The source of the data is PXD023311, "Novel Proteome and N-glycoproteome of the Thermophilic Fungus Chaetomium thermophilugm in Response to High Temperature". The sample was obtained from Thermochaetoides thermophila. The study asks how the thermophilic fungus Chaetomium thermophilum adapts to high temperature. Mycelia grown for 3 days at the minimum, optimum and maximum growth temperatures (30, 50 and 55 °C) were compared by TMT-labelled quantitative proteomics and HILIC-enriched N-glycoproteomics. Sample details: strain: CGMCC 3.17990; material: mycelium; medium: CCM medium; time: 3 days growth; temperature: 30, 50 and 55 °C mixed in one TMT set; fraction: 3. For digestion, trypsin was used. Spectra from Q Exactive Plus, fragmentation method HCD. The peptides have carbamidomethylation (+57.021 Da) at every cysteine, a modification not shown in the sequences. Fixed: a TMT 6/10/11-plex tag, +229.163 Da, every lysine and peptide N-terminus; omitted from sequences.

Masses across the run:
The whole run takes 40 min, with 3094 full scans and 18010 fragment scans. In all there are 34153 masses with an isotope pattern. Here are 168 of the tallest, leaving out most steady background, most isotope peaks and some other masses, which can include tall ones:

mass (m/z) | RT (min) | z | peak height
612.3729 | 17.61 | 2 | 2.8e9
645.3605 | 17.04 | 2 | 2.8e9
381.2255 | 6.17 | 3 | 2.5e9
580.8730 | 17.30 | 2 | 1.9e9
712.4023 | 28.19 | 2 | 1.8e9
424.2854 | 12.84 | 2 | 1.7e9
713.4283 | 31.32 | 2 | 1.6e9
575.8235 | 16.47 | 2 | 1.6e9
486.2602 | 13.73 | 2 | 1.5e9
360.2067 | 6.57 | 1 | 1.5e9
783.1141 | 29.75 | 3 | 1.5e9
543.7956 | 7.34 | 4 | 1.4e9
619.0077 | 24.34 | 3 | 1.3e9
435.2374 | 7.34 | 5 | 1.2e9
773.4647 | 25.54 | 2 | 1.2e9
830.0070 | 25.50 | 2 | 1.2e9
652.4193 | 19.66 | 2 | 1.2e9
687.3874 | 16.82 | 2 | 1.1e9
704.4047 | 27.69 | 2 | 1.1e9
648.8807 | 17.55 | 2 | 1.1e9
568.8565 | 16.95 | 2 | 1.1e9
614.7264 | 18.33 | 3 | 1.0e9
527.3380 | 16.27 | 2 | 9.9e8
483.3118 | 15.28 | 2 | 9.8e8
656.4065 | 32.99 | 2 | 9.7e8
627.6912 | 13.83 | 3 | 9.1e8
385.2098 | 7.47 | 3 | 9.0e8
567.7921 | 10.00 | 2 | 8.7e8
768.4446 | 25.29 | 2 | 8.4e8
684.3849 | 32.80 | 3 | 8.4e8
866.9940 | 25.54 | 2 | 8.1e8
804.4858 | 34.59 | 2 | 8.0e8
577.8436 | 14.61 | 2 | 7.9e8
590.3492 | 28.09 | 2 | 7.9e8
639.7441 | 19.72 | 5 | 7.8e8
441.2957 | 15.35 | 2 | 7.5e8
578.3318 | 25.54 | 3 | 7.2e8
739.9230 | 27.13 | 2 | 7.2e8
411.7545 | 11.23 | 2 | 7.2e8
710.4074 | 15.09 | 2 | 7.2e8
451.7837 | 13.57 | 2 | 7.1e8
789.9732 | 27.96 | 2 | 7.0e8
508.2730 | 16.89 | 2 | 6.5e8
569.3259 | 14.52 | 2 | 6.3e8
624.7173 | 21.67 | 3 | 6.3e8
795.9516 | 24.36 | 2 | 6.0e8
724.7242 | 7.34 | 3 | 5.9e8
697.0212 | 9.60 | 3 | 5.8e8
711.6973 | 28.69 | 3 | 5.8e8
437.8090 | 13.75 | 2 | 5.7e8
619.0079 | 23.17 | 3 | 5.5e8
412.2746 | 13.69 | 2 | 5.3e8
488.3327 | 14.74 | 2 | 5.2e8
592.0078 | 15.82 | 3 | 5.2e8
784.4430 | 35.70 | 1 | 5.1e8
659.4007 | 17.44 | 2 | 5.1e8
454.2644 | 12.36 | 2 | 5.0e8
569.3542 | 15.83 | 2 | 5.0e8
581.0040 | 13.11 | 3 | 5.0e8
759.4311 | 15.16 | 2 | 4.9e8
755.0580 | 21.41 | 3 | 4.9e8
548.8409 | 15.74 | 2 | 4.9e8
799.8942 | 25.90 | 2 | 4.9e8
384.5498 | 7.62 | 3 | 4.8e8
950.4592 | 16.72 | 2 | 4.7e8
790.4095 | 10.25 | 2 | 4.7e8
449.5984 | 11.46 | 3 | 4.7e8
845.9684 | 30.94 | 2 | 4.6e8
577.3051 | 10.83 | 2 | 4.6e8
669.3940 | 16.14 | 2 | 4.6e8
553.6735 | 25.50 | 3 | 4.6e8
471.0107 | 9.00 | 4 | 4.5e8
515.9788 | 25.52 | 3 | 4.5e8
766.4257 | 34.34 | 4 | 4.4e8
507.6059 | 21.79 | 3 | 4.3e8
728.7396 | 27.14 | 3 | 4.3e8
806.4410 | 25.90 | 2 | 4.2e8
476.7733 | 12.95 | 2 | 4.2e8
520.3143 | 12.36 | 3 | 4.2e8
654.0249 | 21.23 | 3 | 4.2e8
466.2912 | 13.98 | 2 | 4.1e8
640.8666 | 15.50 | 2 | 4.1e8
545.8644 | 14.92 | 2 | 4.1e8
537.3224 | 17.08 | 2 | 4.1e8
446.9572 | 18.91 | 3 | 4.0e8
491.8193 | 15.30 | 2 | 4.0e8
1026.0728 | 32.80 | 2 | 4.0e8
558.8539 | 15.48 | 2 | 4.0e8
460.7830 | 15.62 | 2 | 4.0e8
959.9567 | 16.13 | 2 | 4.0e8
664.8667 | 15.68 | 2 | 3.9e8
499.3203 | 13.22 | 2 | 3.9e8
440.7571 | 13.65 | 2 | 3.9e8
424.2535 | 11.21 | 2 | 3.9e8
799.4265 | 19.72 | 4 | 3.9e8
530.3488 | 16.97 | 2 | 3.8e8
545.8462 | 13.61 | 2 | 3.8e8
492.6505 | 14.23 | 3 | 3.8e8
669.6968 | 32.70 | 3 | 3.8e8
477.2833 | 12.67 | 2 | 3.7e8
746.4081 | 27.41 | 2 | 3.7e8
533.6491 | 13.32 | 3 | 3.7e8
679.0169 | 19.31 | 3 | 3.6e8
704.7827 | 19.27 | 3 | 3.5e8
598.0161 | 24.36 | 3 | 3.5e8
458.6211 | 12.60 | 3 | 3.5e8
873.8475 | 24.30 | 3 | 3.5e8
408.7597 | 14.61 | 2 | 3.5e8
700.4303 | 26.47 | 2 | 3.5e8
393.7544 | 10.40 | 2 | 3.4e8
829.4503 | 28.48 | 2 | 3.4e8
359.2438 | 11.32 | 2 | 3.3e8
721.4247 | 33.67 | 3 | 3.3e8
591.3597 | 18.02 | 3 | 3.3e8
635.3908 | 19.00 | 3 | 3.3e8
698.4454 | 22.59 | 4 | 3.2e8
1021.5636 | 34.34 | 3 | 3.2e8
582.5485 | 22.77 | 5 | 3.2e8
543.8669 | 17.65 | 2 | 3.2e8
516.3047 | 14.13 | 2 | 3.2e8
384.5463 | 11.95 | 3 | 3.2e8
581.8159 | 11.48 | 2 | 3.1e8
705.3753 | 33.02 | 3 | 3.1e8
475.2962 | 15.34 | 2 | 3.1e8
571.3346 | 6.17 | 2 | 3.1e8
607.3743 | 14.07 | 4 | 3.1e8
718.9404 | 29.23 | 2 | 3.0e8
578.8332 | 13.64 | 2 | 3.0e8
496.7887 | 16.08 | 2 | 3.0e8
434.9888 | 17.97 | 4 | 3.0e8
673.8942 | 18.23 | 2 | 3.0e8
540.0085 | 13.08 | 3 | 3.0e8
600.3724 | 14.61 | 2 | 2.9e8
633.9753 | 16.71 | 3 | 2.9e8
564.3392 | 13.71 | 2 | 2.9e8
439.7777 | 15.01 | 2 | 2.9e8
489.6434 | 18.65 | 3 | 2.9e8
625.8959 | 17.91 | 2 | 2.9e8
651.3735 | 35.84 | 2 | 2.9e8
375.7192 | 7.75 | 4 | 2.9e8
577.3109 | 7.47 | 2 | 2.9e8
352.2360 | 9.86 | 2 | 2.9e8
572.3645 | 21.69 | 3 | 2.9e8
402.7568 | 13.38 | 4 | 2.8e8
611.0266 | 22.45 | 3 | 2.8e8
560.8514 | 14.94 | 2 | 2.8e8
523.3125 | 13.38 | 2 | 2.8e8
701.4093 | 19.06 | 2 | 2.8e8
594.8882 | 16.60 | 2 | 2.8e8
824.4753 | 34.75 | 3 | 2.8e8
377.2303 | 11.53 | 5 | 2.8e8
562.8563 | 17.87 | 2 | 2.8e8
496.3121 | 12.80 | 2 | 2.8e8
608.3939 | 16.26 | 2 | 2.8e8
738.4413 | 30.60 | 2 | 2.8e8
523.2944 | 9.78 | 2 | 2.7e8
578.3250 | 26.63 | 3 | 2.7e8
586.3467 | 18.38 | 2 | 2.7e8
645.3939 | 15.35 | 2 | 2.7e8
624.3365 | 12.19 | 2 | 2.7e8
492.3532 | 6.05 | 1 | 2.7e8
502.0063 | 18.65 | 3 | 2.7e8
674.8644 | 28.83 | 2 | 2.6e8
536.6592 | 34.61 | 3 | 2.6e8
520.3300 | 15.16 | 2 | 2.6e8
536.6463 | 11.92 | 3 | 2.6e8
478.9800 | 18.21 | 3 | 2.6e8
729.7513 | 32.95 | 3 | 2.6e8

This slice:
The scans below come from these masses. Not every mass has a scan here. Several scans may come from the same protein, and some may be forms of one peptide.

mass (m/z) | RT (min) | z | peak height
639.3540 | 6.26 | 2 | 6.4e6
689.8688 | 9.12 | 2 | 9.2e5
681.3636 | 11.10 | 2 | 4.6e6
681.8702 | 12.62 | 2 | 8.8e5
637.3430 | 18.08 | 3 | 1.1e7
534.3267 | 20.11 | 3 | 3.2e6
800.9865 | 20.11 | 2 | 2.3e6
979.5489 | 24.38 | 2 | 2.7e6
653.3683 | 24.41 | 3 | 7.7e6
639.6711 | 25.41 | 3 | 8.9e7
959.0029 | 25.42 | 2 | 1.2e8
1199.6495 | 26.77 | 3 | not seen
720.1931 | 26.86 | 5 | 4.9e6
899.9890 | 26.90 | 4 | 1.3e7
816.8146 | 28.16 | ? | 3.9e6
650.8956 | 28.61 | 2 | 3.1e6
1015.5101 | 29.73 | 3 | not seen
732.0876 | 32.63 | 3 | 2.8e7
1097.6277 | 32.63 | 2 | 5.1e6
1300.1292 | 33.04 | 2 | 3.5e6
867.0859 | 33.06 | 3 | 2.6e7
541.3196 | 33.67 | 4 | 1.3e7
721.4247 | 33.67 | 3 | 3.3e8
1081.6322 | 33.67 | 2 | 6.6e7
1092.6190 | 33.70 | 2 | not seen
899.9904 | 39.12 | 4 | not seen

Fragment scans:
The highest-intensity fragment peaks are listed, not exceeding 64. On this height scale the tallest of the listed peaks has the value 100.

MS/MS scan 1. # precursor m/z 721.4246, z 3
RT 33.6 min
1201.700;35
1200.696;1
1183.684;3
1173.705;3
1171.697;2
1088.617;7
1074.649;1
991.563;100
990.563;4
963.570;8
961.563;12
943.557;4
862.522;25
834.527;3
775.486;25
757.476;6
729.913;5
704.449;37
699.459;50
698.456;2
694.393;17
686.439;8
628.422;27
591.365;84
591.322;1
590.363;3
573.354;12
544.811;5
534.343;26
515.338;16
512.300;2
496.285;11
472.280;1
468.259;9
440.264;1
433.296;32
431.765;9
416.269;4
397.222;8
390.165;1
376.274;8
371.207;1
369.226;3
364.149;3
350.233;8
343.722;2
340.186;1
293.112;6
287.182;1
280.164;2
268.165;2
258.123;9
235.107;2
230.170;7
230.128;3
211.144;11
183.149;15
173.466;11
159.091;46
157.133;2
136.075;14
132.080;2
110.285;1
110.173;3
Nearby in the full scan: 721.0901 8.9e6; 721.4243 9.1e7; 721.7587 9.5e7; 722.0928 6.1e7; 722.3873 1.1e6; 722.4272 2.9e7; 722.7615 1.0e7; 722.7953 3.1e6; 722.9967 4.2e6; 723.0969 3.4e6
Peaks accounted for:
y1 +K	376.274
y2 +G	433.296
y3 +T	534.343
y4 +G	591.365
y5 +I	704.449
y6 +A	775.486
y7 +W	961.563
y8 +I	1074.649
y9 +P	1171.697
b2 +SV	416.269
b3 +V	515.338
b4 +I	628.422
b5 +A	699.459
b6 +Y	862.522
b7 +E	991.563
b8 +P	1088.617
b9 +I	1201.700
y4-H2O	573.354
y4-H2O^2+	287.182
y5-H2O	686.439
y5-H2O^2+	343.722
y6-H2O	757.476
y7-H2O	943.557
y7-H2O^2+	472.280
b9-H2O	1183.684
a6	834.527
a7	963.570
a9	1173.705
int PI-CO	183.149
int PI	211.144
int WA-CO	230.128
int AY	235.107
int WA	258.123
int YE	293.112
int EPI	340.186
int AYE	364.149
int IWA	371.207
int YEP	390.165
int PIW	397.222
int PIWA	468.259
immonium Y	136.075
immonium W	159.091
cleaved tag	230.170
Matches:
* SVVIAYEPIWAIGTGK (near certain, 99%)
From: Triosephosphate isomerase (CTHT_0025650, G0S613, Chaetomium thermophilum)

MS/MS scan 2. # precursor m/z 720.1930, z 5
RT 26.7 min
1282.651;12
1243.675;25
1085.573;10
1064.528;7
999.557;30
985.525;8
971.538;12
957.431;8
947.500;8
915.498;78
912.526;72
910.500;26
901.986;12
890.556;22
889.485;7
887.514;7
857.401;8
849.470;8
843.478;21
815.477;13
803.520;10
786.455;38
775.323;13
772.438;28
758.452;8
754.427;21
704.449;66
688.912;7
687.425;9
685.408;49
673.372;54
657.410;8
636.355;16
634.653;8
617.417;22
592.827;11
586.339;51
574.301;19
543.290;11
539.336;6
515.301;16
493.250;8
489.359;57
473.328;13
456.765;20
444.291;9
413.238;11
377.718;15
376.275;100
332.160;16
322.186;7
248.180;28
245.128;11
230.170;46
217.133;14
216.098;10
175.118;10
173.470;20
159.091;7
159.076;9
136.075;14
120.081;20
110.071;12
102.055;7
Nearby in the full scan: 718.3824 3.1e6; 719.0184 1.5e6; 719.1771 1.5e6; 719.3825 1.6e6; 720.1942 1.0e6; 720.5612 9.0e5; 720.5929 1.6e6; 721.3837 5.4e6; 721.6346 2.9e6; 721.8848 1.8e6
Peaks accounted for:
y1 +K	376.275
y2 +L	489.359
y3 +Q	617.417
y4 +S	704.449
y5 +V	803.520
y6 +S	890.556
y15^2+	889.485
b3 +EGV	515.301
b4 +A	586.339
b5 +V	685.408
b6 +S	772.438
b7 +A	843.478
b8 +Q	971.538
b9 +N	1085.573
b13^2+	910.500
y4-NH3	687.425
b6-H2O	754.427
b13-NH3^2+	901.986
a5	657.410
a7	815.477
int SA	159.076
int SQ	216.098
int YDK	636.355
immonium E	102.055
immonium F	120.081
immonium Y	136.075
cleaved tag	230.170
Matches:
* EGVAVSAQNVYDKPN(deam)GAFTGEISVSQLK (very likely, 90%)
From: Triosephosphate isomerase (CTHT_0025650, G0S613, Chaetomium thermophilum)

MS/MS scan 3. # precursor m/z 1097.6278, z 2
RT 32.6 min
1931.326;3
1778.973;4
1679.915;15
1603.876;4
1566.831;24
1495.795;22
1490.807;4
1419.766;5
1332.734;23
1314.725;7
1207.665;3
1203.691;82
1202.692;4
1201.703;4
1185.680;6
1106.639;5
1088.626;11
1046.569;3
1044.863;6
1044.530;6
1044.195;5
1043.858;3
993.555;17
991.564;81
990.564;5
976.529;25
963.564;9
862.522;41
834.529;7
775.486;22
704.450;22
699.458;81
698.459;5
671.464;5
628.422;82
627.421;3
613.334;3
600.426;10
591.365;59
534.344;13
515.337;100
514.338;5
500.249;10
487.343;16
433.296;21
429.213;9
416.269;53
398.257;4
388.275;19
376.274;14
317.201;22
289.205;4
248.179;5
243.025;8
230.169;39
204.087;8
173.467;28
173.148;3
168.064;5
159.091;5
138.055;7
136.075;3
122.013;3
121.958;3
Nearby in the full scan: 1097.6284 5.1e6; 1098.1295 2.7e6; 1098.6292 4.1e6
Relative to scan 1, the neutral mass is about 31.99 Da heavier. Shared peaks include scan 1's b8, b9, y1, y2, y3, y4, y5 and y6. Shifted by that mass: scan 1's y7 to 993.555, y8 to 1106.639, y9 to 1203.691.
Peaks accounted for:
y1 +K	376.274
y2 +G	433.296
y3 +T	534.344
y4 +G	591.365
y5 +I	704.450
y6 +A	775.486
y7 +W(diox)	993.555
y8 +I	1106.639
y9 +P	1203.691
y10 +E	1332.734
y11 +Y	1495.795
y12 +A	1566.831
y13 +I	1679.915
y14 +V	1778.973
b1 +S	317.201
b2 +V	416.269
b3 +V	515.337
b4 +I	628.422
b5 +A	699.458
b6 +Y	862.522
b7 +E	991.564
b8 +P	1088.626
b9 +I	1201.703
b10 +W(diox)	1419.766
b11 +A	1490.807
b12 +I	1603.876
y7-NH3	976.529
y9-H2O	1185.680
y10-H2O	1314.725
b2-H2O	398.257
a1	289.205
a2	388.275
a3	487.343
a4	600.426
a5	671.464
a6	834.529
a7	963.564
int PIW(diox)	429.213
int PIW(diox)A	500.249
int PIW(diox)AI	613.334
immonium Y	136.075
immonium W	159.091
cleaved tag	230.169
Matches:
* SVVIAYEPIW(diox)AIGTGK (very likely, 90%)
From: Triosephosphate isomerase (CTHT_0025650, G0S613, Chaetomium thermophilum)

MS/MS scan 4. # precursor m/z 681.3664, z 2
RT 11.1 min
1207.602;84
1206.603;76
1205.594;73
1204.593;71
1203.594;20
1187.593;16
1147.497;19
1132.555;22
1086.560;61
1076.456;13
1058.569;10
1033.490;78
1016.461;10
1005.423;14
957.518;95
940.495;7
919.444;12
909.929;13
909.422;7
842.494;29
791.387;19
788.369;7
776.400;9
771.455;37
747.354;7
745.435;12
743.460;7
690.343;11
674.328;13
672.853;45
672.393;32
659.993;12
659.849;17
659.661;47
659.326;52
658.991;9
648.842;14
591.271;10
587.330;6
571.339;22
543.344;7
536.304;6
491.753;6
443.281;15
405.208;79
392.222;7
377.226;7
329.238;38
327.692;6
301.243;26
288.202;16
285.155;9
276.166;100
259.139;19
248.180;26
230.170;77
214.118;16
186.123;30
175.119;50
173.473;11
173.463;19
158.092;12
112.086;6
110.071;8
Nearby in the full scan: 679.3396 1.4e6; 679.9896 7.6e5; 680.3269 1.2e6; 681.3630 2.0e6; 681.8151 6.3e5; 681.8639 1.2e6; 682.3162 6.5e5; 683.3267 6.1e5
Peaks accounted for:
y1 +R	175.119
y2 +T	276.166
y3 +E	405.208
y5 +AD	591.271
y6 +V	690.343
y7 +T	791.387
y8 +Q	919.444
y9 +N	1033.490
b1 +V	329.238
b2 +N	443.281
b3 +Q	571.339
b4 +T	672.393
b5 +V	771.455
b6 +A	842.494
b7 +D	957.518
b8 +E	1086.560
y1-NH3	158.092
y2-NH3	259.139
y9-NH3	1016.461
b7-NH3	940.495
a1	301.243
a3	543.344
a5	743.460
a8	1058.569
precursor-NH3^2+	672.853
immonium R-NH3	112.086
cleaved tag	230.170
Matches:
* VNQTVADETR (near certain, 99%)
From: Triosephosphate isomerase (CTHT_0025650, G0S613, Chaetomium thermophilum)

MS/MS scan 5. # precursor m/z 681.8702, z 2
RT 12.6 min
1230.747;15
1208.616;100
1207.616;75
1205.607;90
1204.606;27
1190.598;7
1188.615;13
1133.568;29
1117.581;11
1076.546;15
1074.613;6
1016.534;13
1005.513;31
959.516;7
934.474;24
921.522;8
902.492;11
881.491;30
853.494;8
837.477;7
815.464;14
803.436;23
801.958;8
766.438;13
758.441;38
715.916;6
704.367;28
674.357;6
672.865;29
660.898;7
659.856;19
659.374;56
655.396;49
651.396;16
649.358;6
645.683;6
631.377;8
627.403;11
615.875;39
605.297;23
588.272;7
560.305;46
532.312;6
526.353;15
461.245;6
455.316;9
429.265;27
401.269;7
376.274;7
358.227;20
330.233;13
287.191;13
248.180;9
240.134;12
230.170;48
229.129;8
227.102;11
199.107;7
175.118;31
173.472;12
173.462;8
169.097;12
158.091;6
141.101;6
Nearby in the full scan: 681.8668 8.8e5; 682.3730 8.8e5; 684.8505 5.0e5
Peaks accounted for:
y1 +R	175.118
y5	461.245
y7 +GS	605.297
y8 +V	704.367
y9 +V	803.436
y10 +M	934.474
y11 +A	1005.513
y12 +A	1076.546
b1 +G	287.191
b2 +A	358.227
b3 +A	429.265
b4 +M	560.305
b5 +V	659.374
b6 +V	758.441
b7 +G	815.464
b8 +S	902.492
b9 +G	959.516
b10 +G	1016.534
b11 +T	1117.581
b12 +A	1188.615
y1-NH3	158.091
y2-NH3	229.129
y7-NH3	588.272
a2	330.233
a3	401.269
a4	532.312
a5	631.377
precursor-H2O^2+	672.865
cleaved tag	230.170
Matches:
* GAAMVVGSGGTAR (near certain, 99%)
From: Pentafunctional AROM polypeptide (CTHT_0008860, G0S061, Chaetomium thermophilum)

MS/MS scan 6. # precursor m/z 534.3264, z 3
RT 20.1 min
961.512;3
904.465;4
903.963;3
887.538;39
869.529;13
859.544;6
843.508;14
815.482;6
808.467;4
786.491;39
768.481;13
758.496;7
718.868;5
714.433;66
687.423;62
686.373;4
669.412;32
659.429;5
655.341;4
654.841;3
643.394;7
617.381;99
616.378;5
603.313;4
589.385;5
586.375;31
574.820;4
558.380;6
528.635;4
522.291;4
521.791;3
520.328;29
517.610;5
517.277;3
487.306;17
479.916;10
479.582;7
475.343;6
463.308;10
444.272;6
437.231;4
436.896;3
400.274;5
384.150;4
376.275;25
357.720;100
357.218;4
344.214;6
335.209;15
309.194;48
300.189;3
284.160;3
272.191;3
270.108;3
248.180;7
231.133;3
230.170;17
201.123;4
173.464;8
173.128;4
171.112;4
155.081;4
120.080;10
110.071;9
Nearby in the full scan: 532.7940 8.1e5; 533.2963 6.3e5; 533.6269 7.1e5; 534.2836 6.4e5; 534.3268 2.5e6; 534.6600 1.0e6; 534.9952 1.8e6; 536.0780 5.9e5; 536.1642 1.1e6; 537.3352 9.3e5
Peaks accounted for:
y1 +K	376.275
y2 +S	463.308
y3 +G	520.328
y4 +P	617.381
y4^2+	309.194
y5 +P	714.433
y5^2+	357.720
y6 +T	815.482
b2 +GL	400.274
b3 +S	487.306
b4 +V	586.375
b5 +T	687.423
b6 +V	786.491
b7 +T	887.538
y4-H2O^2+	300.189
b5-H2O	669.412
b6-H2O	768.481
b7-H2O	869.529
a4	558.380
a5	659.429
a6	758.496
a7	859.544
int PG	155.081
int LS-CO	173.128
int LS	201.123
cleaved tag	230.170
Matches:
* GLSVTVTPPGSK (near certain, 99%)
From: Pentafunctional AROM polypeptide (CTHT_0008860, G0S061, Chaetomium thermophilum)

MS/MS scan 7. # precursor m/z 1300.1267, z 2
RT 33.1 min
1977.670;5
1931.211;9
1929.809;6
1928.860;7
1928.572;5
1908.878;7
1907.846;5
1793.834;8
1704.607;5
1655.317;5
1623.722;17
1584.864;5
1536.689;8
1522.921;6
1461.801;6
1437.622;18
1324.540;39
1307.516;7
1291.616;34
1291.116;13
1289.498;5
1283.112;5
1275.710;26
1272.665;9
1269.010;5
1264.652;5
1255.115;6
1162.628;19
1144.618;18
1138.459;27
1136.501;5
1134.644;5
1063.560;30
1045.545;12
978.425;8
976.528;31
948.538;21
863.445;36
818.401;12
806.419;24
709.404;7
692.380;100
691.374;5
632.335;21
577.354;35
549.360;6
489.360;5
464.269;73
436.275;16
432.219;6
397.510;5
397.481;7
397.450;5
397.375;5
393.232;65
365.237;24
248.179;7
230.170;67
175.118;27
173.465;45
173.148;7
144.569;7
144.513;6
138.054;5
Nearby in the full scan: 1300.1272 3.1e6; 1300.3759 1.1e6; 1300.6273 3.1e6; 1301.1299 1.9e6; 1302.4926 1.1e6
Peaks accounted for:
y1 +R	175.118
y3 +QE	432.219
y5 +SL	632.335
y7 +GE	818.401
y8 +C	978.425
y9 +C	1138.459
y10 +W	1324.540
y11 +I	1437.622
y12 +V	1536.689
y13 +S	1623.722
y15 +GI	1793.834
b1 +Y	393.232
b2 +A	464.269
b3 +I	577.354
b4 +D	692.380
b5 +N	806.419
b6 +G	863.445
b7 +I	976.528
b8 +S	1063.560
b9 +V	1162.628
b10 +I	1275.710
b11 +W	1461.801
y10-NH3	1307.516
b8-H2O	1045.545
b9-H2O	1144.618
a1	365.237
a2	436.275
a3	549.360
a7	948.538
precursor-H2O^2+	1291.116
precursor-NH3^2+	1291.616
cleaved tag	230.170
Matches:
* YAIDNGISVIWCCGESLQER (near certain, 99%)
From: Triosephosphate isomerase (CTHT_0025650, G0S613, Chaetomium thermophilum)

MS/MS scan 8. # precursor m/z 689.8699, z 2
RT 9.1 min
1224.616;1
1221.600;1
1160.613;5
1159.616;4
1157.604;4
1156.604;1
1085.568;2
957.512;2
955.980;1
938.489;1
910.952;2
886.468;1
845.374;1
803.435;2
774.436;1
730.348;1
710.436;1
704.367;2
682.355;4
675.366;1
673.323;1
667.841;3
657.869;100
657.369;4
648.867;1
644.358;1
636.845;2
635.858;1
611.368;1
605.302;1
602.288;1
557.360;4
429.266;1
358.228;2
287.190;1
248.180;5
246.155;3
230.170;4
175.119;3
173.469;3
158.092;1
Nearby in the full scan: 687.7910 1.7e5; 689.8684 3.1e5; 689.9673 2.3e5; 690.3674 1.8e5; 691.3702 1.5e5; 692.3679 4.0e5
Against scan 5, this peptide measures about 16.00 Da heavier. Recurring here: scan 5's b1, b2, b3, y1, y7, y8 and y9. Shifted by that mass: scan 5's b5 to 675.366, b6 to 774.436.
Peaks accounted for:
y1 +R	175.119
y2 +A	246.155
y7	605.302
y8 +V	704.367
y9 +V	803.435
b1 +G	287.190
b2 +A	358.228
b3 +A	429.266
b5 +M(ox)V	675.366
b6 +V	774.436
y1-NH3	158.092
y10-CH4SO	886.468
y11-CH4SO	957.512
b5-CH4SO	611.368
b6-CH4SO	710.436
precursor-CH4SO^2+	657.869
cleaved tag	230.170
Matches:
* GAAM(ox)VVGSGGTAR (very likely, 90%)
From: Pentafunctional AROM polypeptide (CTHT_0008860, G0S061, Chaetomium thermophilum)

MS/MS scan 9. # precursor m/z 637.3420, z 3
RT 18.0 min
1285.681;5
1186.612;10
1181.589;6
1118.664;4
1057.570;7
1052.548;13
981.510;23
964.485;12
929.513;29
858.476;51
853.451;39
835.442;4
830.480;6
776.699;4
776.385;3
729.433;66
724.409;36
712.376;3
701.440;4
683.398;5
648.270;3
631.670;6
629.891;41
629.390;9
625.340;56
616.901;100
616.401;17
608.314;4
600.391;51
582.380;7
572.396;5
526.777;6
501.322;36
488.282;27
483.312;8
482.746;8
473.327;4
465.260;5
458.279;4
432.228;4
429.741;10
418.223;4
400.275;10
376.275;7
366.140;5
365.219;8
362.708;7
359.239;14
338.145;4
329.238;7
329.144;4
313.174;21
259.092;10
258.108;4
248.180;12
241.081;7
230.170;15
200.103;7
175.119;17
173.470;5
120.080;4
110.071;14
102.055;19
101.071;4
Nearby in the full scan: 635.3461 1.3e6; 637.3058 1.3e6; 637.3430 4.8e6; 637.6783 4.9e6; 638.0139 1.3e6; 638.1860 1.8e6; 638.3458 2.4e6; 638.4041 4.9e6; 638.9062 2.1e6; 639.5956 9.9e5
Peaks accounted for:
y1 +R	175.119
y3 +AI	359.239
y4 +E	488.282
y5 +H	625.340
y5^2+	313.174
y6 +V	724.409
y6^2+	362.708
y7 +E	853.451
y8 +Q	981.510
y9 +A	1052.548
y9^2+	526.777
y10 +Q(deam)	1181.589
b1 +V	329.238
b2 +A	400.275
b3 +T	501.322
b4 +V	600.391
b5 +E	729.433
b6 +Q(deam)	858.476
b7 +A	929.513
b8 +Q	1057.570
b9 +E	1186.612
b10 +V	1285.681
y5-NH3	608.314
y7-H2O	835.442
y7-H2O^2+	418.223
y8-NH3	964.485
y8-NH3^2+	482.746
b3-H2O	483.312
b4-H2O	582.380
a3	473.327
a4	572.396
a5	701.440
a6	830.480
precursor-NH3^3+	631.670
int AQ	200.103
int EQ(deam)-H2O	241.081
int QE	258.108
int EQ(deam)	259.092
int Q(deam)AQ	329.144
int HEA	338.145
immonium Q	101.071
immonium E	102.055
immonium H	110.071
cleaved tag	230.170
Matches:
* VATVEQ(deam)AQEVHEAIR (near certain, 99%)
From: Triosephosphate isomerase (CTHT_0025650, G0S613, Chaetomium thermophilum)

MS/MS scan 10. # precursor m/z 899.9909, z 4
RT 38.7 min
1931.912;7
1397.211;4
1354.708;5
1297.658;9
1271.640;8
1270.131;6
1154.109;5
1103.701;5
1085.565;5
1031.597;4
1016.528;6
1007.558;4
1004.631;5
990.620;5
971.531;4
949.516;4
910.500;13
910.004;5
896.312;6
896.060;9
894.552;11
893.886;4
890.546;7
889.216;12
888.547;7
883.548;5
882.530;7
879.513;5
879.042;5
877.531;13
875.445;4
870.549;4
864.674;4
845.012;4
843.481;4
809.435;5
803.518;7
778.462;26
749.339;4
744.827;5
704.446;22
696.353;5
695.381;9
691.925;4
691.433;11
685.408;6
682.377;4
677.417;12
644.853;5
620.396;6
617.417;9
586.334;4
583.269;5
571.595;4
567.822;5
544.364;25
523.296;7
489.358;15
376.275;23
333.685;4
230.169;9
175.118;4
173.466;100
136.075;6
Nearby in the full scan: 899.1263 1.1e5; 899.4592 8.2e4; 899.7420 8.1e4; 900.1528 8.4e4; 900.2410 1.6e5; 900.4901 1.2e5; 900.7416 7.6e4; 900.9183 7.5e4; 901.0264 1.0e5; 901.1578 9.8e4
The same neutral mass as scan 2, in a different charge state, but 12 min later. Shared peaks include that scan's b9, b13^2+, y1, y2, y3, y4, y5 and y6.
Peaks accounted for:
y1 +K	376.275
y2 +L	489.358
y3 +Q	617.417
y4 +S	704.446
y5 +V	803.518
y6 +S	890.546
b4	586.334
b5 +V	685.408
b7 +SA	843.481
b8 +Q	971.531
b9 +N	1085.565
b13^2+	910.500
b15^2+ +PN(deam)	1016.528
b18^2+ +GAF	1154.109
b21^2+ +TGE	1297.658
immonium Y	136.075
cleaved tag	230.169
Matches:
* EGVAVSAQNVYDKPN(deam)GAFTGEISVSQLK (very likely, 90%)
From: Triosephosphate isomerase (CTHT_0025650, G0S613, Chaetomium thermophilum)

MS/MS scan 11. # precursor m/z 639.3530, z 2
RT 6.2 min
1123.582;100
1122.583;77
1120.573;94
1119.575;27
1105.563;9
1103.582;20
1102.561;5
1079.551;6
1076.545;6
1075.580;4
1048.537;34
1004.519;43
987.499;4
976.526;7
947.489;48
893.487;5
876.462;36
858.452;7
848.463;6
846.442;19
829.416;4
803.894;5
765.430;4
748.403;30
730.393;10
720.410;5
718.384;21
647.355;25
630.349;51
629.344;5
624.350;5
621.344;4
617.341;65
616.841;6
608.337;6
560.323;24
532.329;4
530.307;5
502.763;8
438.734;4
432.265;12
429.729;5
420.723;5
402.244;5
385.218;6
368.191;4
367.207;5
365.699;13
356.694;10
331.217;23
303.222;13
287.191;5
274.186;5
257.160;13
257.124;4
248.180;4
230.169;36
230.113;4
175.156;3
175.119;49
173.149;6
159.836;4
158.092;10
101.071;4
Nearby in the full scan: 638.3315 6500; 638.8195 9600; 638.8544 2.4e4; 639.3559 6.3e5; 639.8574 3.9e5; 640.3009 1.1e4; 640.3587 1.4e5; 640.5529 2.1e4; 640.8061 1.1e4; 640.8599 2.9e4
Peaks accounted for:
y1 +R	175.119
y2 +V	274.186
y3 +Q	402.244
y4 +Q	530.307
y6 +ST	718.384
y7 +Q	846.442
y8 +T	947.489
b1 +T	331.217
b2 +T	432.265
b3 +Q	560.323
b4 +S	647.355
b5 +T	748.403
b6 +Q	876.462
b7 +Q	1004.519
b8 +V	1103.582
y1-NH3	158.092
y2-NH3	257.160
y3-NH3	385.218
y7-NH3	829.416
b4-H2O	629.344
b5-H2O	730.393
b6-H2O	858.452
b7-NH3	987.499
a1	303.222
a3	532.329
a5	720.410
a6	848.463
a7	976.526
precursor-H2O^2+	630.349
int TQ	230.113
int QQ	257.124
immonium Q	101.071
cleaved tag	230.169
Matches:
* TTQSTQQVR (near certain, 99%)
From: Pentafunctional AROM polypeptide (CTHT_0008860, G0S061, Chaetomium thermophilum)

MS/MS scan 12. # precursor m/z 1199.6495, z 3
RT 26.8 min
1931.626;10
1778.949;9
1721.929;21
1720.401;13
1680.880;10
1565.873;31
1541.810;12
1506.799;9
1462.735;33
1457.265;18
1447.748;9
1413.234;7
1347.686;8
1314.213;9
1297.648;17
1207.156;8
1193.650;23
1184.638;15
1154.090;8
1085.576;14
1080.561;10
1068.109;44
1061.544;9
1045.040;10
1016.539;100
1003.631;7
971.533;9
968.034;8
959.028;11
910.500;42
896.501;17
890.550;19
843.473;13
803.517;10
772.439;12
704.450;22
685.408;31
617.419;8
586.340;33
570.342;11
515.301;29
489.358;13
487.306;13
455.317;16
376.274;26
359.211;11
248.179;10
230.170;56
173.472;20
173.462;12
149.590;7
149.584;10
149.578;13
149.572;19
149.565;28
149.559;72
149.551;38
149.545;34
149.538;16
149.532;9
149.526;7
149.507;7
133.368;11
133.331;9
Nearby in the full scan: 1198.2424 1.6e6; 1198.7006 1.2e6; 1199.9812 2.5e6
Same neutral mass as scan 2, at another charge and at about the same time. Recurring here: that scan's b9, b13^2+, y1, y2, y3, y4, y5 and y6.
Peaks accounted for:
y1 +K	376.274
y2 +L	489.358
y3 +Q	617.419
y4 +S	704.450
y5 +V	803.517
y6 +S	890.550
y7 +I	1003.631
y13	1565.873
y14 +N(deam)	1680.880
y16^2+ +KP	1068.109
y18^2+ +YD	1207.156
y22^2+	1413.234
y25^2+ +AVS	1541.810
b1 +E	359.211
b3 +GV	515.301
b4 +A	586.340
b5 +V	685.408
b6 +S	772.439
b7 +A	843.473
b8 +Q	971.533
b9 +N	1085.576
b10 +V	1184.638
b12 +YD	1462.735
b13^2+ +K	910.500
b14^2+ +P	959.028
b15^2+ +N(deam)	1016.539
b16^2+ +G	1045.040
b17^2+ +A	1080.561
b18^2+ +F	1154.090
b21^2+ +TGE	1297.648
y23-H2O^2+	1447.748
a3	487.306
precursor-H2O^3+	1193.650
int KP	455.317
int DKP	570.342
cleaved tag	230.170
Matches:
* EGVAVSAQNVYDKPN(deam)GAFTGEISVSQLK (near certain, 99%)
From: Triosephosphate isomerase (CTHT_0025650, G0S613, Chaetomium thermophilum)

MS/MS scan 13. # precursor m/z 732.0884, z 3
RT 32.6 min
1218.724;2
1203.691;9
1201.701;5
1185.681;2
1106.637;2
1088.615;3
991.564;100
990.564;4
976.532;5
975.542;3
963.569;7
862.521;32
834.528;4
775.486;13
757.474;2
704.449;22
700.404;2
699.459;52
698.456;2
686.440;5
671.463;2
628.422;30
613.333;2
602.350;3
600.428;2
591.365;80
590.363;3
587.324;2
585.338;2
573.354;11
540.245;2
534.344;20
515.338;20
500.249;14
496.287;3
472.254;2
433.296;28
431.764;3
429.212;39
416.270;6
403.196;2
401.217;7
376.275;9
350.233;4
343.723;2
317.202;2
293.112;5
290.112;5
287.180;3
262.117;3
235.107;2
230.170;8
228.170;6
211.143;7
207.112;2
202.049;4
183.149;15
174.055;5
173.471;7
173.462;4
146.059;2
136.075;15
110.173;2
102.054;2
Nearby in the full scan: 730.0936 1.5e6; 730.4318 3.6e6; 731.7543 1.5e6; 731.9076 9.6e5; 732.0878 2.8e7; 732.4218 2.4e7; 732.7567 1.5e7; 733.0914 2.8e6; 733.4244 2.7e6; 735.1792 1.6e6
Same neutral mass as scan 3, in a different charge state and at about the same time. The peaks in common include that scan's y1, y2, y3, y4, y5, y6, y8 and y9.
Peaks accounted for:
y1 +K	376.275
y2 +G	433.296
y3 +T	534.344
y4 +G	591.365
y5 +I	704.449
y6 +A	775.486
y8 +IW(diox)	1106.637
y9 +P	1203.691
y9^2+	602.350
b1 +S	317.202
b2 +V	416.270
b3 +V	515.338
b4 +I	628.422
b5 +A	699.459
b6 +Y	862.521
b7 +E	991.564
b8 +P	1088.615
b9 +I	1201.701
y4-H2O	573.354
y4-H2O^2+	287.180
y5-H2O	686.440
y5-H2O^2+	343.723
y6-H2O	757.474
y7-H2O	975.542
y7-NH3	976.532
y9-H2O	1185.681
a4	600.428
a5	671.463
a6	834.528
a7	963.569
int PI-CO	183.149
int AY-CO	207.112
int PI	211.143
int AY	235.107
int W(diox)A-CO	262.117
int W(diox)A	290.112
int YE	293.112
int IW(diox)A	403.196
int PIW(diox)	429.212
int PIW(diox)A	500.249
int PIW(diox)AI	613.333
immonium E	102.054
immonium Y	136.075
cleaved tag	230.170
Matches:
* SVVIAYEPIW(diox)AIGTGK (very likely, 90%)
From: Triosephosphate isomerase (CTHT_0025650, G0S613, Chaetomium thermophilum)

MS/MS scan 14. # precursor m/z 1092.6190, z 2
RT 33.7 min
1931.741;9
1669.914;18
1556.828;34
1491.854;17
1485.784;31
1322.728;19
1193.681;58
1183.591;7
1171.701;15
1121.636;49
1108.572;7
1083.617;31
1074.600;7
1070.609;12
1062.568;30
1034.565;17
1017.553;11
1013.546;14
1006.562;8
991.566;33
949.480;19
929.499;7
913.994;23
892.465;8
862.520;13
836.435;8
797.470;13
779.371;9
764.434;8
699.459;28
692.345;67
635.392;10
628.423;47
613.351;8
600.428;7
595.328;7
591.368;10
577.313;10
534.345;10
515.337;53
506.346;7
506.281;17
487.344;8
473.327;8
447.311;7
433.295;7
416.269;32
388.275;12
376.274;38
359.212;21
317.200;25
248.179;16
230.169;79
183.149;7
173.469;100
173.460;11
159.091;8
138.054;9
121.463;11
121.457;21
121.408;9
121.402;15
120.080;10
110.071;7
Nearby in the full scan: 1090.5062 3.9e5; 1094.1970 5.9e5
Against scan 1, the neutral mass is about 21.97 Da heavier. Shared peaks include that scan's b4, b5, b6, y1, y2, y3, y4 and y9. Moved by the same mass: scan 1's b7 to 1013.546.
Peaks accounted for:
y1 +K	376.274
y2 +G	433.295
y3 +T	534.345
y4 +G	591.368
y9	1171.701
y10 +E(na)	1322.728
y11 +Y	1485.784
y12 +A	1556.828
y13 +I	1669.914
b1 +S	317.200
b2 +V	416.269
b3 +V	515.337
b4 +I	628.423
b5 +A	699.459
b6 +Y	862.520
b7 +E(na)	1013.546
a2	388.275
a3	487.344
a4	600.428
precursor-H2O^2+	1083.617
immonium W	159.091
cleaved tag	230.169
Matches:
* SVVIAYEPIWAIGTGK and a sodium ion in place of a proton (+21.982 Da), position not fixed by the fragments (very likely, 90%)
From: Triosephosphate isomerase (CTHT_0025650, G0S613, Chaetomium thermophilum)

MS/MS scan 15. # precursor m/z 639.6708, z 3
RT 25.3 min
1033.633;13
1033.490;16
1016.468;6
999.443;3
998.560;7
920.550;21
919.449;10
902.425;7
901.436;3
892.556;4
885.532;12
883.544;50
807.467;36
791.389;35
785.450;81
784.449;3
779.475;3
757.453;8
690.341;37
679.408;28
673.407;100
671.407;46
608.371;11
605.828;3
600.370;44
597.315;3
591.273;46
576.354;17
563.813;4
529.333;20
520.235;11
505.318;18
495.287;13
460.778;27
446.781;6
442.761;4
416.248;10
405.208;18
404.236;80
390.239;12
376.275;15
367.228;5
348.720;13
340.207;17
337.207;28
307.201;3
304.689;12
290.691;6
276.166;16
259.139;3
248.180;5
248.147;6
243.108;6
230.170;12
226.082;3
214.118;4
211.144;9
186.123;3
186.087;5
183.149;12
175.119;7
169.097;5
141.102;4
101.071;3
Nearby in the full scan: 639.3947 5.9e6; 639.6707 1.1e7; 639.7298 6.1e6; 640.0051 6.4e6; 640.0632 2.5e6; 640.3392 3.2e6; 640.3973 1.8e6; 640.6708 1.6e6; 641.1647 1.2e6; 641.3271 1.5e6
Against scan 4, this peptide measures about 555.27 Da heavier. The peaks in common include that scan's y1, y2, y3, y5, y6, y7, y8 and y9. Shifted by that mass: that scan's b2 to 998.560 (b7 here).
Peaks accounted for:
y1 +R	175.119
y2 +T	276.166
y3 +E	405.208
y4 +D	520.235
y5 +A	591.273
y6 +V	690.341
y7 +T	791.389
y8 +Q	919.449
y9 +N	1033.490
b1 +W	416.248
b2 +L	529.333
b3 +A	600.370
b4 +A	671.407
b5 +N	785.450
b7 +VN	998.560
y2-NH3	259.139
y8-H2O	901.436
y8-NH3	902.425
y9-NH3	1016.468
a5	757.453
immonium Q	101.071
cleaved tag	230.170
Matches:
* WLAANVNQTVADETR (near certain, 99%)
From: Triosephosphate isomerase (CTHT_0025650, G0S613, Chaetomium thermophilum)
Apparently also in the isolation window: HQLAQLLPLPAEK [z=3] - y1 376.275, b2 495.287, y2 505.318, y3 576.354, b3 608.371, y4 673.407, b4 679.408, b5 807.467, y6 883.544, b6 920.550, b7 1033.633

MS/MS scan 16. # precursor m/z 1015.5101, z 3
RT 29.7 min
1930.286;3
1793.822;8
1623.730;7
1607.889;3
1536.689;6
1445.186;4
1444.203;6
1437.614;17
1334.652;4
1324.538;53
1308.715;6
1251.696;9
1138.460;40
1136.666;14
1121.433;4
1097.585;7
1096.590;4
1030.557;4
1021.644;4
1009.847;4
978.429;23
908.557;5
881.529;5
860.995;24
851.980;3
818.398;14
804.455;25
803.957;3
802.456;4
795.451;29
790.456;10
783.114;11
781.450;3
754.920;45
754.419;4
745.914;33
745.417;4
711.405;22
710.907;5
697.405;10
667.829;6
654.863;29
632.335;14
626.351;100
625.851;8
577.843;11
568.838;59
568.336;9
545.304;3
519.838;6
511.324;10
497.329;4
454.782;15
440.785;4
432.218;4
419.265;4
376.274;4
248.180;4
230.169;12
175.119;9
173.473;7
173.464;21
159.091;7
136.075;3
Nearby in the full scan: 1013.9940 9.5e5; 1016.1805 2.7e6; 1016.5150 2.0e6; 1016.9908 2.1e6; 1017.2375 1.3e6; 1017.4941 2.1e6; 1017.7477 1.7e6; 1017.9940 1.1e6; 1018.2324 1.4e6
Compared with scan 7, the neutral mass is about 445.27 Da heavier. Shared peaks include that scan's y7, y8, y9, y10, y11, y12, y13 and y15. Shifted by that mass: that scan's b5 to 1251.696 (b7 here), b6 to 1308.715 (b8 here), b9 to 1607.889 (b11 here).
Peaks accounted for:
y1 +R	175.119
y3 +QE	432.218
y4 +L	545.304
y5 +S	632.335
y7 +GE	818.398
y8 +C	978.429
y9 +C	1138.460
y10 +W	1324.538
y11 +I	1437.614
y12 +V	1536.689
y13 +S	1623.730
y15 +GI	1793.822
b3^2+ +SKY	419.265
b4 +A	908.557
b4^2+	454.782
b5 +I	1021.644
b5^2+	511.324
b6 +D	1136.666
b6^2+	568.838
b7 +N(deam)	1251.696
b7^2+	626.351
b8 +G	1308.715
b8^2+	654.863
b9^2+ +I	711.405
b10^2+ +S	754.920
b11 +V	1607.889
b11^2+	804.455
b12^2+ +I	860.995
y9-NH3	1121.433
b10-H2O^2+	745.914
b11-H2O^2+	795.451
immonium Y	136.075
immonium W	159.091
cleaved tag	230.169
Matches:
* SKYAIDN(deam)GISVIWCCGESLQER (near certain, 99%)
From: Triosephosphate isomerase (CTHT_0025650, G0S613, Chaetomium thermophilum)

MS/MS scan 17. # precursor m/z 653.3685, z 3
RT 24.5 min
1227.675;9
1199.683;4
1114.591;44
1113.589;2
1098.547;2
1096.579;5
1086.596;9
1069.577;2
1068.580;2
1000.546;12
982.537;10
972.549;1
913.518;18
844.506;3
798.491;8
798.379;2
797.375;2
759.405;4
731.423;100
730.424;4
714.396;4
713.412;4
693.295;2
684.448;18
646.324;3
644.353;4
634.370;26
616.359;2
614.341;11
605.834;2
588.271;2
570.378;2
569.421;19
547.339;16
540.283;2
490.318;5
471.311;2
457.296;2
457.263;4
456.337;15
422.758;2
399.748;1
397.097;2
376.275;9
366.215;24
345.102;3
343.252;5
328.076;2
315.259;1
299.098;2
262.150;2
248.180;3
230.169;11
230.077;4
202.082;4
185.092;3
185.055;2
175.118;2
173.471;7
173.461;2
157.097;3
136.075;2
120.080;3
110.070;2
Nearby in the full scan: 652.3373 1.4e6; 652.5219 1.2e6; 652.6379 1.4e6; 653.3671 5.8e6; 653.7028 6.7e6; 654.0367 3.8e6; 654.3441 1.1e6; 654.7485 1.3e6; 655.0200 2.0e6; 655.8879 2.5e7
Peaks accounted for:
y1 +K	376.275
y2 +N	490.318
y3 +G	547.339
y4 +S	634.370
y5 +P	731.423
y5^2+	366.215
y6 +L	844.506
y6^2+	422.758
b1 +L	343.252
b2 +L	456.337
b3 +L	569.421
b4 +D	684.448
b5 +N	798.491
b6 +D	913.518
b7 +S	1000.546
b8 +N	1114.591
b9 +L	1227.675
y4-H2O	616.359
y5-H2O	713.412
y5-NH3	714.396
b7-H2O	982.537
b8-H2O	1096.579
a1	315.259
a7	972.549
a8	1086.596
a9	1199.683
int PS-CO	157.097
int PS	185.092
int SN	202.082
int DN	230.077
int DND	345.102
cleaved tag	230.169
Matches:
* LLLDNDSNLPSGNK (near certain, 99%)
From: AP-1 complex subunit mu-1-like protein (CTHT_0050570, G0SD26, Chaetomium thermophilum)

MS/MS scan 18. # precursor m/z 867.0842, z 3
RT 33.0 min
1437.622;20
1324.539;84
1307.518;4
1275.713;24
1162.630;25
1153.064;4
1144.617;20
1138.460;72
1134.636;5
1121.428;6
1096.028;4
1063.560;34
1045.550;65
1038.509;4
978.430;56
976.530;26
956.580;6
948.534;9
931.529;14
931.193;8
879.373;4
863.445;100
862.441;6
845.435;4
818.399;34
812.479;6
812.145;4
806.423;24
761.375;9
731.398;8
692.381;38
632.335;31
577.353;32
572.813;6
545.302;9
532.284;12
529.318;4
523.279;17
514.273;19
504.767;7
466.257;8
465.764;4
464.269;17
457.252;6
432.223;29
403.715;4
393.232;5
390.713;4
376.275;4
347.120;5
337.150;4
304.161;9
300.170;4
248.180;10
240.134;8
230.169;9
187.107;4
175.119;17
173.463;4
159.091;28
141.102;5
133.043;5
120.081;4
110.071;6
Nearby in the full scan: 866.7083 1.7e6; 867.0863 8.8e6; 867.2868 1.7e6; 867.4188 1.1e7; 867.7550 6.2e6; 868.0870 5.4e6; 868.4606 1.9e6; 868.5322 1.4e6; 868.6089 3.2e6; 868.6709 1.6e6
Same neutral mass as scan 7, at another charge and at about the same time. The peaks in common include scan 7's y1, y3, y5, y7, y8, y9, y10 and y11.
Peaks accounted for:
y1 +R	175.119
y2 +E	304.161
y3 +Q	432.223
y4 +L	545.302
y5 +S	632.335
y6 +E	761.375
y7 +G	818.399
y8 +C	978.430
y9 +C	1138.460
y10 +W	1324.539
y11 +I	1437.622
b1 +Y	393.232
b2 +A	464.269
b3 +I	577.353
b4 +D	692.381
b5 +N	806.423
b6 +G	863.445
b7 +I	976.530
b8 +S	1063.560
b9 +V	1162.630
b10 +I	1275.713
y9-NH3	1121.428
y10-NH3	1307.518
b6-H2O	845.435
b8-H2O	1045.550
b9-H2O	1144.617
a7	948.534
a9	1134.636
int SV	187.107
int IW	300.170
immonium C(cam)	133.043
immonium W	159.091
cleaved tag	230.169
Matches:
* YAIDNGISVIWCCGESLQER (near certain, 99%)
From: Triosephosphate isomerase (CTHT_0025650, G0S613, Chaetomium thermophilum)

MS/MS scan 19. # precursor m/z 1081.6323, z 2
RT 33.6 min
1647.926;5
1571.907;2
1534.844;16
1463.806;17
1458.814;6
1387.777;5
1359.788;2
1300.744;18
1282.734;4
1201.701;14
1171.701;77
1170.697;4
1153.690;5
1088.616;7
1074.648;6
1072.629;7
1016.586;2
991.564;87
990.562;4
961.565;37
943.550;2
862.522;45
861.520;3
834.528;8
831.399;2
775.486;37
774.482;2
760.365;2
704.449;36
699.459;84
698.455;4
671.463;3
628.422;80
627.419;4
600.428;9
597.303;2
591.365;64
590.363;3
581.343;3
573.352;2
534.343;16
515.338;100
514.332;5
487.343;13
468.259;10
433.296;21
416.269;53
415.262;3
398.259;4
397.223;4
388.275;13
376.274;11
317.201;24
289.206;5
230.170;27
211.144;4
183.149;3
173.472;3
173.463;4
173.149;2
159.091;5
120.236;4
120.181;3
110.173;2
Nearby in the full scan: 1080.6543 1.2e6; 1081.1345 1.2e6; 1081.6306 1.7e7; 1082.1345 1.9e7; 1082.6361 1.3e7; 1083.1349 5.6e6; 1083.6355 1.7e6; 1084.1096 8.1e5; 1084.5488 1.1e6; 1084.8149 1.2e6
The same neutral mass as scan 1, in a different charge state and at about the same time. Recurring here: that scan's y2, y3, y4, y5, y6, y7, y8 and y9.
Peaks accounted for:
y1 +K	376.274
y2 +G	433.296
y3 +T	534.343
y4 +G	591.365
y5 +I	704.449
y6 +A	775.486
y7 +W	961.565
y8 +I	1074.648
y9 +P	1171.701
y10 +E	1300.744
y11 +Y	1463.806
y12 +A	1534.844
y13 +I	1647.926
b1 +S	317.201
b2 +V	416.269
b3 +V	515.338
b4 +I	628.422
b5 +A	699.459
b6 +Y	862.522
b7 +E	991.564
b8 +P	1088.616
b9 +I	1201.701
b10 +W	1387.777
b11 +A	1458.814
b12 +I	1571.907
y4-H2O	573.352
y7-H2O	943.550
y9-H2O	1153.690
y10-H2O	1282.734
b2-H2O	398.259
a1	289.206
a2	388.275
a3	487.343
a4	600.428
a5	671.463
a6	834.528
a10	1359.788
precursor-H2O^2+	1072.629
int PI-CO	183.149
int PI	211.144
int PIW	397.223
int PIWA	468.259
int PIWAI	581.343
immonium W	159.091
cleaved tag	230.170
Matches:
* SVVIAYEPIWAIGTGK (near certain, 99%)
From: Triosephosphate isomerase (CTHT_0025650, G0S613, Chaetomium thermophilum)

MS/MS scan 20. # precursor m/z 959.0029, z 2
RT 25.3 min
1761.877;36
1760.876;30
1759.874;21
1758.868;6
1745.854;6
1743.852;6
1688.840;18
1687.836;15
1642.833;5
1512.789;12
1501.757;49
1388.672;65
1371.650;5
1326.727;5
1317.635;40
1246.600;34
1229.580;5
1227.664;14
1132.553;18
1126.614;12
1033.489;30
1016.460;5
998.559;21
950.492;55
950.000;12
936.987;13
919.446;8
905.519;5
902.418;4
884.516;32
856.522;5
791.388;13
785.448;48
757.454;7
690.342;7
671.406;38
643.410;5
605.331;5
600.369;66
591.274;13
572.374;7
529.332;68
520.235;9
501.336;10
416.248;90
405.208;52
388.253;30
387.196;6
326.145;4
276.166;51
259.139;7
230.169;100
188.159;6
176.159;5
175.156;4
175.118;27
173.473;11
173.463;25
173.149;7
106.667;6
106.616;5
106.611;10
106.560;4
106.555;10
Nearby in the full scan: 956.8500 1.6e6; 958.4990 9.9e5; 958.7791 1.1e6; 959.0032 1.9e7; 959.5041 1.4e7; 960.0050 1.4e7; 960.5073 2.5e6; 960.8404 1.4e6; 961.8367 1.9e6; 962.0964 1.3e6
Same neutral mass as scan 15, in a different charge state and at about the same time. Shared peaks include scan 15's y2, y3, y4, y5, y6, y7, y8 and y9.
Peaks accounted for:
y1 +R	175.118
y2 +T	276.166
y3 +E	405.208
y4 +D	520.235
y5 +A	591.274
y6 +V	690.342
y7 +T	791.388
y8 +Q	919.446
y9 +N	1033.489
y10 +V	1132.553
y11 +N	1246.600
y12 +A	1317.635
y13 +A	1388.672
y14 +L	1501.757
b1 +W	416.248
b2 +L	529.332
b3 +A	600.369
b4 +A	671.406
b5 +N	785.448
b6 +V	884.516
b7 +N	998.559
b8 +Q	1126.614
b9 +T	1227.664
b10 +V	1326.727
b12 +AD	1512.789
y2-NH3	259.139
y3-H2O	387.196
y8-NH3	902.418
y9-NH3	1016.460
y11-NH3	1229.580
y13-NH3	1371.650
a1	388.253
a2	501.336
a3	572.374
a4	643.410
a5	757.454
a6	856.522
precursor-H2O^2+	950.000
precursor-NH3^2+	950.492
cleaved tag	230.169
Matches:
* WLAANVNQTVADETR (near certain, 99%)
From: Triosephosphate isomerase (CTHT_0025650, G0S613, Chaetomium thermophilum)

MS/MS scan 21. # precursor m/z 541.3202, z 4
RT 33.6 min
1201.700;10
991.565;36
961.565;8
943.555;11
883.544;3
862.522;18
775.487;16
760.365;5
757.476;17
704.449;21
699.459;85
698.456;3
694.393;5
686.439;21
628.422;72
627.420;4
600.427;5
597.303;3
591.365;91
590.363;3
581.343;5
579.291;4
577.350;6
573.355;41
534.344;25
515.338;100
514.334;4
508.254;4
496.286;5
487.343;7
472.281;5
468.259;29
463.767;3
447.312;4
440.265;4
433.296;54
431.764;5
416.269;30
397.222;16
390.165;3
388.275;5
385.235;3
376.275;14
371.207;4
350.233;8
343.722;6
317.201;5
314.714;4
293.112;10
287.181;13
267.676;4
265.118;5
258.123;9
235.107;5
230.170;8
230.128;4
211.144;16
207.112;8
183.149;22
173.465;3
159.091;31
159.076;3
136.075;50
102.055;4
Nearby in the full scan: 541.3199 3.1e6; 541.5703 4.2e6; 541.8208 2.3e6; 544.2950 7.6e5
Same neutral mass as scan 1, in a different charge state and at about the same time. Shared peaks include that scan's b9, y1, y2, y3, y4, y5, y6 and y7.
Peaks accounted for:
y1 +K	376.275
y2 +G	433.296
y3 +T	534.344
y3^2+	267.676
y4 +G	591.365
y5 +I	704.449
y6 +A	775.487
y7 +W	961.565
b1 +S	317.201
b2 +V	416.269
b3 +V	515.338
b4 +I	628.422
b5 +A	699.459
b6 +Y	862.522
b7 +E	991.565
b9 +PI	1201.700
y4-H2O	573.355
y4-H2O^2+	287.181
y5-H2O	686.439
y5-H2O^2+	343.722
y6-H2O	757.476
y7-H2O	943.555
y7-H2O^2+	472.281
y9-H2O^2+	577.350
a2	388.275
a3	487.343
a4	600.427
int GT	159.076
int PI-CO	183.149
int AY-CO	207.112
int PI	211.144
int WA-CO	230.128
int AY	235.107
int WA	258.123
int YE-CO	265.118
int YE	293.112
int IWA	371.207
int YEP	390.165
int PIW	397.222
int PIWA	468.259
int PIWAI	581.343
immonium E	102.055
immonium Y	136.075
immonium W	159.091
cleaved tag	230.170
Matches:
* SVVIAYEPIWAIGTGK (near certain, 99%)
From: Triosephosphate isomerase (CTHT_0025650, G0S613, Chaetomium thermophilum)

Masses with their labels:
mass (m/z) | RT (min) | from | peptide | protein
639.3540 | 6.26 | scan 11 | TTQSTQQVR | Pentafunctional AROM polypeptide (G0S061)
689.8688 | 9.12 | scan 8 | GAAM(ox)VVGSGGTAR | Pentafunctional AROM polypeptide (G0S061)
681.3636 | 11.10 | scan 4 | VNQTVADETR | Triosephosphate isomerase (G0S613)
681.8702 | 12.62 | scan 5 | GAAMVVGSGGTAR | Pentafunctional AROM polypeptide (G0S061)
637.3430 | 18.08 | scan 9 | VATVEQ(deam)AQEVHEAIR | Triosephosphate isomerase (G0S613)
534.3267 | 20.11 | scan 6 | GLSVTVTPPGSK | Pentafunctional AROM polypeptide (G0S061)
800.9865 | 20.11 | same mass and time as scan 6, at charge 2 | GLSVTVTPPGSK | Pentafunctional AROM polypeptide (G0S061)
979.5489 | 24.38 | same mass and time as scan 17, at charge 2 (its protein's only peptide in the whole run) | LLLDNDSNLPSGNK | AP-1 complex subunit mu-1-like protein (G0SD26) (rests on one peptide)
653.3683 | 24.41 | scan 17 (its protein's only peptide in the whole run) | LLLDNDSNLPSGNK | AP-1 complex subunit mu-1-like protein (G0SD26) (rests on one peptide)
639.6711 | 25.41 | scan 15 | WLAANVNQTVADETR | Triosephosphate isomerase (G0S613)
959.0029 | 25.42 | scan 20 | WLAANVNQTVADETR | Triosephosphate isomerase (G0S613)
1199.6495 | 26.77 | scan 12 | EGVAVSAQNVYDKPN(deam)GAFTGEISVSQLK | Triosephosphate isomerase (G0S613)
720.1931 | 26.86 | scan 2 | EGVAVSAQNVYDKPN(deam)GAFTGEISVSQLK | Triosephosphate isomerase (G0S613)
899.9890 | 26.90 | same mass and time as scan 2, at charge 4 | EGVAVSAQNVYDKPN(deam)GAFTGEISVSQLK | Triosephosphate isomerase (G0S613)
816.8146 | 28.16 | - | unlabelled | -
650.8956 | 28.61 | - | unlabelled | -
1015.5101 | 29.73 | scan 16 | SKYAIDN(deam)GISVIWCCGESLQER | Triosephosphate isomerase (G0S613)
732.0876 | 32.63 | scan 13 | SVVIAYEPIW(diox)AIGTGK | Triosephosphate isomerase (G0S613)
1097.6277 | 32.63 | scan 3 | SVVIAYEPIW(diox)AIGTGK | Triosephosphate isomerase (G0S613)
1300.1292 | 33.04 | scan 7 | YAIDNGISVIWCCGESLQER | Triosephosphate isomerase (G0S613)
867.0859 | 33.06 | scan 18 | YAIDNGISVIWCCGESLQER | Triosephosphate isomerase (G0S613)
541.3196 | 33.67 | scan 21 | SVVIAYEPIWAIGTGK | Triosephosphate isomerase (G0S613)
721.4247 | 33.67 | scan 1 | SVVIAYEPIWAIGTGK | Triosephosphate isomerase (G0S613)
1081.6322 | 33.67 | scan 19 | SVVIAYEPIWAIGTGK | Triosephosphate isomerase (G0S613)
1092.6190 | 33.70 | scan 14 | SVVIAYEPIWAIGTGK plus a sodium ion in place of a proton (+21.982 Da), site not determined | Triosephosphate isomerase (G0S613)
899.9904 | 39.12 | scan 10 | EGVAVSAQNVYDKPN(deam)GAFTGEISVSQLK | Triosephosphate isomerase (G0S613)

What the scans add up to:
- Scans 1, 2, 3, 4, 7, 9, 10, 12, 13, 14, 15, 16, 18, 19, 20 and 21: 7 peptides of Triosephosphate isomerase (CTHT_0025650, G0S613, Chaetomium thermophilum). These scans cover residues 57-84, 113-134, 161-191 and 193-207 of its 250 residues.
- Scans 5, 6, 8 and 11: 3 peptides of Pentafunctional AROM polypeptide (CTHT_0008860, G0S061, Chaetomium thermophilum). These scans cover residues 411-422, 856-864 and 1420-1432 of its 1581 residues.